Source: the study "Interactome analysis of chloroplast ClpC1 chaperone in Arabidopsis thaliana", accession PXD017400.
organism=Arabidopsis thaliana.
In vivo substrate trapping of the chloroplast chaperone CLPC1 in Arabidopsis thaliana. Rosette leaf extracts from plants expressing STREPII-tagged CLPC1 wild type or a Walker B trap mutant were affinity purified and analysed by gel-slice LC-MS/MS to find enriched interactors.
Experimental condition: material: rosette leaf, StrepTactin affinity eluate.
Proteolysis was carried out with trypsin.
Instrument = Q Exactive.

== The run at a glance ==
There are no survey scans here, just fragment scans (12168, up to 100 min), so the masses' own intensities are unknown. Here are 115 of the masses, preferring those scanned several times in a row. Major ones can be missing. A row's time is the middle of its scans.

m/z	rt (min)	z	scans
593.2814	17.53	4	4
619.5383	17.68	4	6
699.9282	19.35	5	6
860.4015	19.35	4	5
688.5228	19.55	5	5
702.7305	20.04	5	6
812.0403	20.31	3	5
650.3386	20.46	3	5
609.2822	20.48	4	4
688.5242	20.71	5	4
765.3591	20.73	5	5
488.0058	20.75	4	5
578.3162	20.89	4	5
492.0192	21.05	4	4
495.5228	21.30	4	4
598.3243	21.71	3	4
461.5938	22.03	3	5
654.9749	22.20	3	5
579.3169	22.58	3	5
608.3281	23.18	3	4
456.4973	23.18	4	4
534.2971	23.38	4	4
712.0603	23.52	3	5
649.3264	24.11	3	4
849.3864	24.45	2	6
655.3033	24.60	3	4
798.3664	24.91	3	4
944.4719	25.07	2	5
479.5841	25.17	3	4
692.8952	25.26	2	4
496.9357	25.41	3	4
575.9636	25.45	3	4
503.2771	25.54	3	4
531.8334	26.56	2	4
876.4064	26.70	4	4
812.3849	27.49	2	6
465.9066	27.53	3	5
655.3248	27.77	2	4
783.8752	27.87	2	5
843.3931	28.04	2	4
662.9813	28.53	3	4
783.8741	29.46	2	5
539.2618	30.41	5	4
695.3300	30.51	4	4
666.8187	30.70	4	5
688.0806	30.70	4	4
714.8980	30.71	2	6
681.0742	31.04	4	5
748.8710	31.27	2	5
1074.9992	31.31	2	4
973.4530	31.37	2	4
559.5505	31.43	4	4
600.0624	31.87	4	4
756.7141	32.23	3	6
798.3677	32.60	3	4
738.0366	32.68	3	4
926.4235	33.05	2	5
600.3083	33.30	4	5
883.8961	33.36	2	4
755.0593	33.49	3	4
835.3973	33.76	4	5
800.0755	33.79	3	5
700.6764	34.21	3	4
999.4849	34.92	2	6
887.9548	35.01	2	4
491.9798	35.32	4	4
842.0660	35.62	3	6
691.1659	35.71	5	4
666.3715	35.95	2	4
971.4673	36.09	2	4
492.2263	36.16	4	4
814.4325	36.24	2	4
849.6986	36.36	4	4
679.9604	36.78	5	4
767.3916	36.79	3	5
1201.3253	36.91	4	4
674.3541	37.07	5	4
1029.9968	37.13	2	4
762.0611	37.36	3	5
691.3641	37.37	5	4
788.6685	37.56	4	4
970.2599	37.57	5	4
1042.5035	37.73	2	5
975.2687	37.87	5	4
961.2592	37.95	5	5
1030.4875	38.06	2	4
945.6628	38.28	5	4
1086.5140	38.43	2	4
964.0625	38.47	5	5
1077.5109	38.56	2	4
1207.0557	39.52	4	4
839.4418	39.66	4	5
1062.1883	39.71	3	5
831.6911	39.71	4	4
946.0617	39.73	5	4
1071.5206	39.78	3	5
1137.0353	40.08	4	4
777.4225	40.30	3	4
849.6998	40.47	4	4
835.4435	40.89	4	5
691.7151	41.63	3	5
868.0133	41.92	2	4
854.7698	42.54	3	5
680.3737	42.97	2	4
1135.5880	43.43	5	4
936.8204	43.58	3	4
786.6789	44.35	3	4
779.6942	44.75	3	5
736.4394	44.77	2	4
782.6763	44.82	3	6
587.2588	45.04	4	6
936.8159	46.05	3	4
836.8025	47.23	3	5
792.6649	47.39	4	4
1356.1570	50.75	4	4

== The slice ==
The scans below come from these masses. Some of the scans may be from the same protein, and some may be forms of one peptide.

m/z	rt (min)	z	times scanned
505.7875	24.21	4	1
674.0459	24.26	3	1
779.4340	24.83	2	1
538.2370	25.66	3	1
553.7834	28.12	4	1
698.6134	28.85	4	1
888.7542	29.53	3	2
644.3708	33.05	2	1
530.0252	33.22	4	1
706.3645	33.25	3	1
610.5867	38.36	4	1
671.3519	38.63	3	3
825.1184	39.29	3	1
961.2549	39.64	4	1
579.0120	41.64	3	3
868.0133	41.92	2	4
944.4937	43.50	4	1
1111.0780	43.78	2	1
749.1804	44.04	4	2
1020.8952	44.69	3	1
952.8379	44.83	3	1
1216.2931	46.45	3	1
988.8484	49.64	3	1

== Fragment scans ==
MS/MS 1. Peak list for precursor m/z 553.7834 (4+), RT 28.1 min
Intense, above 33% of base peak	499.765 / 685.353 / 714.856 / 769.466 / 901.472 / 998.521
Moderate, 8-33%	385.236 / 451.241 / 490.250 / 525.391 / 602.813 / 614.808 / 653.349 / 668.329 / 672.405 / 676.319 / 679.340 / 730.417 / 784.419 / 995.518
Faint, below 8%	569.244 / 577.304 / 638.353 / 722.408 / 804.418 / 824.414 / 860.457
Proposed peptides: {"VKVDENVAETEPPKWWER": 0.99}
Source protein: Thioredoxin-like 2-2, chloroplastic (At4g29670, Q8LCT3)
Peak labels:
490.250 y3
676.319 y4
804.418 y5
901.472 y6
451.241 y6++
998.521 y7
499.765 y7++
614.808 y9++
679.340 y10++
714.856 y11++
685.353 b6
784.419 b7
668.329 b6-NH3
824.414 internal-PPKWWE

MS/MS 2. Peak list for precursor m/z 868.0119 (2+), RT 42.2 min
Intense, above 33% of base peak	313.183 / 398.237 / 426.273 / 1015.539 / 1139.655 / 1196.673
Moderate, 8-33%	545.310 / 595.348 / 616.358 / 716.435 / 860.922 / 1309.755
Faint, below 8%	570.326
Proposed peptides: {"IAQIIGPVLDVAFPPGK": 0.90}
Source protein: ATP synthase subunit beta, chloroplastic (atpB, P19366)
Peak labels:
398.237 y4
545.310 y5
1139.655 y11
570.326 y11++
1196.673 y12
1309.755 y13
313.183 b3
426.273 b4
595.348 internal-PVLDVA

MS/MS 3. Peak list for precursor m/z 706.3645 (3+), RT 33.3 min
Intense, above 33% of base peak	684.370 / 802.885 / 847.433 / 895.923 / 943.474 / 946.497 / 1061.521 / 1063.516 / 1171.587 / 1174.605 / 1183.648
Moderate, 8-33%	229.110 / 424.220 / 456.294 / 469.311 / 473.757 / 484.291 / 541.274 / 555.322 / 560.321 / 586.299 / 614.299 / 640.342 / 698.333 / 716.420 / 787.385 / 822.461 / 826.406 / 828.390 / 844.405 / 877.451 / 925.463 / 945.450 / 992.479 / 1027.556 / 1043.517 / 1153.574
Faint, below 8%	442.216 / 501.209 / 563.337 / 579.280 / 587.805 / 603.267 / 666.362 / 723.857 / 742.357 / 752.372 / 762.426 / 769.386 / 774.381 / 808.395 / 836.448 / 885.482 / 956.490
Proposed peptides: {"ESEEKLAGVLDVYEAHLSK": 0.99}
Source protein: Glutathione S-transferase F9 (GSTF9, O80852)
Peak labels:
484.291 y4
555.322 y5
684.370 y6
847.433 y7
424.220 y7++
946.497 y8
473.757 y8++
1061.521 y9
1174.605 y10
587.805 y10++
603.267 b5
787.385 b7
844.405 b8
943.474 b9
1171.587 b11
586.299 b11++
666.362 y6-H2O
1043.517 y9-H2O
698.333 b6-H2O
769.386 b7-H2O
826.406 b8-H2O
925.463 b9-H2O
1153.574 b11-H2O
808.395 b15-H2O++
501.209 internal-YEAH

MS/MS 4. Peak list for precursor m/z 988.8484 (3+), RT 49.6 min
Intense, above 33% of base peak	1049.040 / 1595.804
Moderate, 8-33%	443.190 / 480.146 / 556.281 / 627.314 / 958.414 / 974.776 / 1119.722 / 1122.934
Proposed peptides: {"(-17.03)-QPAYLALQPFGTVPAVVDGDYKIFESR": 0.60, "something unlisted": 0.40}
Source protein: Glutathione S-transferase F9 (GSTF9, O80852), if the peptide is right
Peak labels:
1595.804 y14
1049.040 y19++
443.190 b4
556.281 b5
627.314 b6

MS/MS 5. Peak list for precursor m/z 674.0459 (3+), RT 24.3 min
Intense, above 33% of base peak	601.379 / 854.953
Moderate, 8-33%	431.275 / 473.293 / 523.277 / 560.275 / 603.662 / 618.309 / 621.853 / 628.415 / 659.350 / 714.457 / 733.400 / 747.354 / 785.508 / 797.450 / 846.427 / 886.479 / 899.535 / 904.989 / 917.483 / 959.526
Proposed peptides: {"VLVDKTSGASYNALGLAGRK": 0.90}
Source protein: Protein EXORDIUM-like 4 (EXL4, Q9FY71)
Peak labels:
431.275 y4
601.379 y6
714.457 y7
785.508 y8
899.535 y9
733.400 y15++
797.450 y16++
854.953 y17++
618.309 b12++
846.427 y17-NH3++

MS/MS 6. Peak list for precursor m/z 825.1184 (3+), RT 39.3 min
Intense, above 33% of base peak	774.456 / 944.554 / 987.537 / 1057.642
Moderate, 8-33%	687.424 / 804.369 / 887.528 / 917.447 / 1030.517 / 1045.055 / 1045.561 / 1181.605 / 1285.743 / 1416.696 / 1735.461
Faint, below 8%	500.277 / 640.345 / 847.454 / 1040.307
Proposed peptides: {"LSAIDPDGYKQDIIGLSGQTLLR": 0.90}
Source protein: hypothetical protein (AXX17_At3g07450, A0A384LA38)
Peak labels:
687.424 y6
774.456 y7
887.528 y8
944.554 y9
1057.642 y10
1285.743 y12
987.537 y18++
1045.055 y19++
500.277 b5
1416.696 b13
1045.561 y19++ isotope

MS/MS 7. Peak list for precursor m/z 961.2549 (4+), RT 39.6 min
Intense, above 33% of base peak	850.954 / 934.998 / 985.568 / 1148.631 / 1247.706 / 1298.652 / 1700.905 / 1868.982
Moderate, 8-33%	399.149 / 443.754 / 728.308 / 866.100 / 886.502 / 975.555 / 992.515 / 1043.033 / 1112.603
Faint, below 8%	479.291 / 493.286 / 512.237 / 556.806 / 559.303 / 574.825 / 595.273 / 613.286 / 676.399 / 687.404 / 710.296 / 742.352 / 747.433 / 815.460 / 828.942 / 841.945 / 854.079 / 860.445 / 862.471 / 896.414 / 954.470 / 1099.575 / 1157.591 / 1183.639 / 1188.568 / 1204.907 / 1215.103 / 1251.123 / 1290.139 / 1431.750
Proposed peptides: not identified
A peptide near this m/z would explain some peaks: KGSITSIQAVYVPADDLTDPAPATTFAHLDATTVLSR, 4+, precursor 961.50. Ions: y6 676.399, b7 687.404, y7 747.433, b8 815.460, b9 886.502, b10 985.568, y10 1112.603, b11 1148.631, y11 1183.639, b12 1247.706, y13 1431.750, y16 1700.905, y18 1868.982

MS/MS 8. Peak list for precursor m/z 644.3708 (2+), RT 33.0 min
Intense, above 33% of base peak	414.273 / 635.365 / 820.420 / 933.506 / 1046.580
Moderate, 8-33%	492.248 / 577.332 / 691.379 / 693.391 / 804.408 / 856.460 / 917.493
Proposed peptides: {"QLLLENYPLGK": 0.99}
Source protein: Protein EXORDIUM-like 4 (EXL4, Q9FY71) (or a close relative)
Peak labels:
414.273 y4
577.332 y5
691.379 y6
820.420 y7
933.506 y8
1046.580 y9
693.391 b6-H2O
856.460 b7-H2O
635.365 parent-H2O++

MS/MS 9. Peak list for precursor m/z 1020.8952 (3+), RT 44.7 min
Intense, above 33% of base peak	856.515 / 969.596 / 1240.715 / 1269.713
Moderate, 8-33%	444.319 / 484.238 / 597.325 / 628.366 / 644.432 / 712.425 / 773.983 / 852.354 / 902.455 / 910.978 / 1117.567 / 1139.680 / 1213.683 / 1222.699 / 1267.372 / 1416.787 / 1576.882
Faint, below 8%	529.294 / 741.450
Proposed peptides: {"LGDITIVKDAITPGSYFGNEIPDSIAIIK": 0.90}
Source protein: Gamma-glutamyl peptidase 1 (GGP1, Q9M0A7)
Peak labels:
444.319 y4
644.432 y6
856.515 y8
969.596 y9
1269.713 y12
1416.787 y13
910.978 y17++
712.425 b7
1139.680 b11
1240.715 b12
741.450 y7-H2O
902.455 y17-NH3++
1222.699 b12-H2O
484.238 internal-PDSIA
597.325 internal-PDSIAI

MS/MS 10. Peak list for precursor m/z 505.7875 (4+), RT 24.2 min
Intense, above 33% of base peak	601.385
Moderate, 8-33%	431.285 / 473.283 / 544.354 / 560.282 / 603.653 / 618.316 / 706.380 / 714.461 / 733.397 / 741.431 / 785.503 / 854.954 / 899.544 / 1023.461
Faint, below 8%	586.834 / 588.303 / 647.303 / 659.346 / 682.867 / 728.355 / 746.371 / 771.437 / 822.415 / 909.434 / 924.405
The same neutral mass as scan 5, at another charge and at about the same time. Shared peaks include scan 5's b12++, y6, y7, y8, y9, y15++ and y17++.
Proposed peptides: {"VLVDKTSGASYNALGLAGRK": 0.90}
Source protein: Protein EXORDIUM-like 4 (EXL4, Q9FY71)
Peak labels:
544.354 y5
601.385 y6
714.461 y7
785.503 y8
899.544 y9
682.867 y14++
733.397 y15++
854.954 y17++
618.316 b12++

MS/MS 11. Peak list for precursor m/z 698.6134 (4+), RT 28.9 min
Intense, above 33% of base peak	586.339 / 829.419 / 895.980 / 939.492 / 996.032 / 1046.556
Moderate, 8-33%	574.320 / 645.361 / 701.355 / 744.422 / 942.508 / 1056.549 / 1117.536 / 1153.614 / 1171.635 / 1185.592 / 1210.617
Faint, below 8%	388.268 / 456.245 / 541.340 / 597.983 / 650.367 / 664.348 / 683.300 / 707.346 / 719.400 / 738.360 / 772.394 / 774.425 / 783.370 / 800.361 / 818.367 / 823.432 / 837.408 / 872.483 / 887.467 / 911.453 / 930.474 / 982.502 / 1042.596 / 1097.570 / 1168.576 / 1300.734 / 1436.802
Proposed peptides: {"VANSDGGVTLSPEQHKEVAQVAGELQK": 0.99}
Source protein: Probable plastid-lipid-associated protein 8, chloroplastic (PAP8, Q941D3)
Peak labels:
574.320 y5
645.361 y6
744.422 y7
872.483 y8
1042.596 y10
1171.635 y11
650.367 y12++
1436.802 y13
895.980 y16++
939.492 y17++
996.032 y18++
664.348 y18+++
1046.556 y19++
1210.617 y23++
1153.614 y11-H2O
774.425 y14-NH3++
887.467 y16-NH3++
930.474 y17-H2O++
683.300 b8-NH3
783.370 b9-H2O

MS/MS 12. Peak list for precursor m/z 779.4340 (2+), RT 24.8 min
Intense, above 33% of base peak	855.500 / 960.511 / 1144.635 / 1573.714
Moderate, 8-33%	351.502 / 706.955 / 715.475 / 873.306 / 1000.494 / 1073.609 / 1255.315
Proposed peptides: {"AGVSVAITDNKDVLR": 0.60, "something unlisted": 0.40}
Source protein: Pectinesterase inhibitor domain-containing protein (At3g62820, A0A384KS64), if the peptide is right
Peak labels:
960.511 y8
1073.609 y9
1144.635 y10

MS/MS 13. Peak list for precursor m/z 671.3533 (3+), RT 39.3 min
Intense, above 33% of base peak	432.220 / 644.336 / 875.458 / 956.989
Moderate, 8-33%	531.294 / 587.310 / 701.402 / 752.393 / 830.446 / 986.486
Proposed peptides: {"(+57.02)-IFNVLGEPVDNLGPVDTR": 0.40, "something unlisted": 0.60}
Source protein: ATP synthase subunit beta, chloroplastic (atpB, P19366), if the peptide is right
Peak labels:
587.310 y5
644.336 y6
986.486 y9
432.220 b3
531.294 b4
701.402 b6
830.446 b7

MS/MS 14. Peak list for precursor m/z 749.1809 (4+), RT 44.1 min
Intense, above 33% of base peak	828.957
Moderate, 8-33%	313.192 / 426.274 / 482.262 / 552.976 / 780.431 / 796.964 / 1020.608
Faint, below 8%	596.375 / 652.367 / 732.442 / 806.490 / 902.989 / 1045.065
Proposed peptides: {"IAQIIGPVLDVAFPPGKM(+15.99)PNIYNALVVK": 0.90}
Source protein: ATP synthase subunit beta, chloroplastic (atpB, P19366)
Peak labels:
806.490 y7
780.431 y14++
828.957 y15++
552.976 y15+++
1045.065 y19++
313.192 b3
426.274 b4
596.375 b6
1020.608 b10
796.964 y15-CH4SO++

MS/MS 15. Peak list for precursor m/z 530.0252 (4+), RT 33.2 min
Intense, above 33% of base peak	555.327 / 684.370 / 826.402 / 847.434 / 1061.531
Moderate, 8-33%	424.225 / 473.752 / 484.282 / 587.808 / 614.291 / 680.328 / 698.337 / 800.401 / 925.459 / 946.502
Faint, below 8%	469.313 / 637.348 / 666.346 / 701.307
The same neutral mass as scan 3, in a different charge state and at about the same time. Recurring here: scan 3's y5, y6, y7, y7++, y8, y8++, y9 and y10++.
Proposed peptides: {"ESEEKLAGVLDVYEAHLSK": 0.90}
Source protein: Glutathione S-transferase F9 (GSTF9, O80852)
Peak labels:
484.282 y4
555.327 y5
684.370 y6
847.434 y7
424.225 y7++
946.502 y8
473.752 y8++
1061.531 y9
587.808 y10++
637.348 y11++
698.337 b6-H2O
826.402 b8-H2O
925.459 b9-H2O

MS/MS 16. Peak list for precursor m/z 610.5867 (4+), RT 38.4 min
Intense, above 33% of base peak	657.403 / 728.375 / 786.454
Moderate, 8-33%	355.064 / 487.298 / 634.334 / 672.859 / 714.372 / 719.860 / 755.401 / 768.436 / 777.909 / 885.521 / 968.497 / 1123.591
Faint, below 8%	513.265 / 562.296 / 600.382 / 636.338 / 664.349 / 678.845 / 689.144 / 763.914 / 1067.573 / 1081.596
Proposed peptides: {"TSWLDGKHVVFGQVVEGLNVVR": 0.90}
Source protein: Peptidyl-prolyl cis-trans isomerase CYP19-1 (CYP19-1, Q38900)
Peak labels:
487.298 y4
600.382 y5
657.403 y6
786.454 y7
885.521 y8
1123.591 b10
562.296 b10++
664.349 b12++
728.375 b13++
777.909 b14++
768.436 y7-H2O
719.860 b13-NH3++
968.497 b18-NH3++

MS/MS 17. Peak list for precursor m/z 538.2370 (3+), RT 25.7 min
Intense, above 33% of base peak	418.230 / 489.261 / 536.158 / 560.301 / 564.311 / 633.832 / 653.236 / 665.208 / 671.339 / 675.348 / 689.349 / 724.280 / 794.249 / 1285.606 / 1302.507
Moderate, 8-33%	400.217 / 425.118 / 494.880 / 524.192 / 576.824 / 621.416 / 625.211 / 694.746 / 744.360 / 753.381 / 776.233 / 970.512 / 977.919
Proposed peptides: {"LQEEEAAEEAAEAAK plus an aluminium ion in place of three protons (+23.958 Da), site not determined": 0.90}
Source protein: Large ribosomal subunit protein uL29c (RPL29, Q9FJP3)
Peak labels:
418.230 y4
489.261 y5
560.301 y6
689.349 y7
524.192 b4
653.236 b5
724.280 b6
400.217 y4-H2O
671.339 y7-H2O

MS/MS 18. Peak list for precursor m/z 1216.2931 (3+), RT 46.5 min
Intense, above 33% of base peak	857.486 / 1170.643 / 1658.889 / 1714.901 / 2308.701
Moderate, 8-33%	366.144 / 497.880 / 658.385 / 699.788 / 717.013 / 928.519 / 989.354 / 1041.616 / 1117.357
Proposed peptides: {"GGYTISDDSSGNKPDVILIGTGSELEIAAQAAEVLR": 0.60, "something unlisted": 0.40}
Source protein: Transketolase-1, chloroplastic (TKL-1, Q8RWV0), if the peptide is right
Peak labels:
658.385 y6
857.486 y8
928.519 y9
1041.616 y10
1170.643 y11
1714.901 y17

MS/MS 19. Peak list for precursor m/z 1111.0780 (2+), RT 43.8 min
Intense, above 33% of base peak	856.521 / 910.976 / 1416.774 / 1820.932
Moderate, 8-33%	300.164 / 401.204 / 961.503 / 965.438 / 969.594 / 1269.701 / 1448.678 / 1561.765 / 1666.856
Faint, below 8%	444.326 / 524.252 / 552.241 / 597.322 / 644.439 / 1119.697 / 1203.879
Against scan 9, this peptide measures about 839.52 Da lighter. Recurring here: that scan's y4, y6, y8, y9, y12, y13 and y17++.
Proposed peptides: {"DAITPGSYFGNEIPDSIAIIK": 0.90}
Source protein: Gamma-glutamyl peptidase 1 (GGP1, Q9M0A7)
Peak labels:
444.326 y4
644.439 y6
856.521 y8
969.594 y9
1269.701 y12
1416.774 y13
1666.856 y15
1820.932 y17
910.976 y17++
961.503 y18++
401.204 b4
597.322 internal-PDSIAI

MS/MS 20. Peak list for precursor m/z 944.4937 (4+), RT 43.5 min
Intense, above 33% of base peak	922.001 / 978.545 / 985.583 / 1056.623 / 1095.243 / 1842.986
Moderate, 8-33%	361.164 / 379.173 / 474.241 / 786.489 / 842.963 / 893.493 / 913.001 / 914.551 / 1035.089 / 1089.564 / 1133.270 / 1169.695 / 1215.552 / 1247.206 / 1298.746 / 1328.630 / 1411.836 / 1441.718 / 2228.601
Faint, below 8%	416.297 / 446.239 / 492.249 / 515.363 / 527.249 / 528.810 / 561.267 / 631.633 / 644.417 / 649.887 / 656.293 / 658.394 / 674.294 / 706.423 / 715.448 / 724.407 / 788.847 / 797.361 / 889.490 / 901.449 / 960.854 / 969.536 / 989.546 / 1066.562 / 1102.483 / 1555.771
Proposed peptides: {"GGYTISDDSSGNKPDVILIGTGSELEIAAQAAEVLRK": 0.99}
Source protein: Transketolase-1, chloroplastic (TKL-1, Q8RWV0)
Peak labels:
416.297 y3
515.363 y4
644.417 y5
715.448 y6
786.489 y7
914.551 y8
985.583 y9
1056.623 y10
528.810 y10++
1169.695 y11
1298.746 y12
649.887 y12++
1411.836 y13
706.423 y13++
842.963 y16++
893.493 y17++
1842.986 y18
922.001 y18++
978.545 y19++
1035.089 y20++
1247.206 y24++
989.546 y29+++
1095.243 y32+++
492.249 b5
797.361 b16++
913.001 y18-H2O++
969.536 y19-H2O++
474.241 b5-H2O
561.267 b6-H2O
788.847 b16-NH3++
901.449 b18-H2O++

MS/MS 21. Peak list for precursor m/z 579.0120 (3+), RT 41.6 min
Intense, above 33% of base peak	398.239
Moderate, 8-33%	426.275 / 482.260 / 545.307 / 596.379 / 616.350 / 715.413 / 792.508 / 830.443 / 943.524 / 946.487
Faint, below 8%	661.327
The same neutral mass as scan 2, at another charge. Recurring here: that scan's b4, y4 and y5.
Proposed peptides: {"IAQIIGPVLDVAFPPGK": 0.99}
Source protein: ATP synthase subunit beta, chloroplastic (atpB, P19366)
Peak labels:
398.239 y4
545.307 y5
616.350 y6
715.413 y7
830.443 y8
943.524 y9
426.275 b4
596.379 b6
792.508 b8

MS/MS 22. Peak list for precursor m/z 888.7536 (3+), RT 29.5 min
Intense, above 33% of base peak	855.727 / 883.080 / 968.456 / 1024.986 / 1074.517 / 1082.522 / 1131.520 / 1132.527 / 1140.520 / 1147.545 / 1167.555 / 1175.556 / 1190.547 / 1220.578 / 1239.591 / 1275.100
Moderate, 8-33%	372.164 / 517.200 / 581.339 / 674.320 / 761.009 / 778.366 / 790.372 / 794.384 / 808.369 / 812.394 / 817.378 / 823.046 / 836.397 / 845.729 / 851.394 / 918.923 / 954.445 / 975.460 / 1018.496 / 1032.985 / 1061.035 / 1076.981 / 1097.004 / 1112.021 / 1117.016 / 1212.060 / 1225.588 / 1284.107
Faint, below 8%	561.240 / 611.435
Proposed peptides: no peptide assigned

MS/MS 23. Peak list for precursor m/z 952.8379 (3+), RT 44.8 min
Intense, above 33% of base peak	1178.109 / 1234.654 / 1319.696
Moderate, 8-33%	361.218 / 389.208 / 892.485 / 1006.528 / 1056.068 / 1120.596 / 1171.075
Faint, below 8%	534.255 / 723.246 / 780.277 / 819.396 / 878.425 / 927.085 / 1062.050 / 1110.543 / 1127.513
Proposed peptides: {"AFGIIDEVIDERPLELVKDAVGNESK": 0.90}
Source protein: ATP-dependent Clp protease proteolytic subunit 2, mitochondrial (CLPP2, Q9FN42)
Peak labels:
534.255 y5
819.396 y8
892.485 y16++
1056.068 y19++
1120.596 y20++
1178.109 y21++
1234.654 y22++
1319.696 y24++

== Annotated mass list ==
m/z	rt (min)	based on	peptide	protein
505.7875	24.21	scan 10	VLVDKTSGASYNALGLAGRK	EXL4
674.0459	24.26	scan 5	VLVDKTSGASYNALGLAGRK	EXL4
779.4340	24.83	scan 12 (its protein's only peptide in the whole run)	AGVSVAITDNKDVLR (uncertain)	Pectinesterase inhibitor domain-containing protein (A0A384KS64), if the peptide is right (rests on one peptide)
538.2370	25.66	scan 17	LQEEEAAEEAAEAAK + an aluminium ion in place of three protons (+23.958 Da) (site open)	RPL29
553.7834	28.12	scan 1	VKVDENVAETEPPKWWER	At4g29670
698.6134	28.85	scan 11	VANSDGGVTLSPEQHKEVAQVAGELQK	PAP8
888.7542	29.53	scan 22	unknown	-
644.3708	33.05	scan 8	QLLLENYPLGK	EXL4 (or a close relative)
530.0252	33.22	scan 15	ESEEKLAGVLDVYEAHLSK	GSTF9
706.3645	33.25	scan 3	ESEEKLAGVLDVYEAHLSK	GSTF9
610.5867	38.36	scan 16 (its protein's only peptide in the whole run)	TSWLDGKHVVFGQVVEGLNVVR	CYP19-1 (rests on one peptide)
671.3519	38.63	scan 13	(+57.02)-IFNVLGEPVDNLGPVDTR (only a guess)	atpB, if the peptide is right
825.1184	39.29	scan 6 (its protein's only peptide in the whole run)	LSAIDPDGYKQDIIGLSGQTLLR	hypothetical protein (A0A384LA38) (rests on one peptide)
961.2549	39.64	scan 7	unknown	-
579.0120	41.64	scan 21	IAQIIGPVLDVAFPPGK	atpB
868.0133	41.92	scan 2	IAQIIGPVLDVAFPPGK	atpB
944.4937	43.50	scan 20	GGYTISDDSSGNKPDVILIGTGSELEIAAQAAEVLRK	TKL-1
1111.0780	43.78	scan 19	DAITPGSYFGNEIPDSIAIIK	GGP1
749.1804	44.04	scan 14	IAQIIGPVLDVAFPPGKM(+15.99)PNIYNALVVK	atpB
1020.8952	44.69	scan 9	LGDITIVKDAITPGSYFGNEIPDSIAIIK	GGP1
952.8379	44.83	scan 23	AFGIIDEVIDERPLELVKDAVGNESK	CLPP2
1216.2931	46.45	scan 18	GGYTISDDSSGNKPDVILIGTGSELEIAAQAAEVLR (uncertain)	TKL-1, if the peptide is right
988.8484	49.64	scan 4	(-17.03)-QPAYLALQPFGTVPAVVDGDYKIFESR (uncertain)	GSTF9, if the peptide is right

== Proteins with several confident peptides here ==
- Scans 2, 14 and 21: 2 peptides of ATP synthase subunit beta, chloroplastic (atpB, P19366). These scans cover residues 23-50 of its 498 residues. Scan 13 may belong here too.
- Scans 5, 8 and 10: 2 peptides of Protein EXORDIUM-like 4 (EXL4, Q9FY71). These scans cover residues 94-104 and 241-260 of its 278 residues. 1 of the peptides could also come from a close relative.
- Scans 9 and 19: 2 peptides of Gamma-glutamyl peptidase 1 (GGP1, Q9M0A7). These scans cover residues 125-153 of its 250 residues.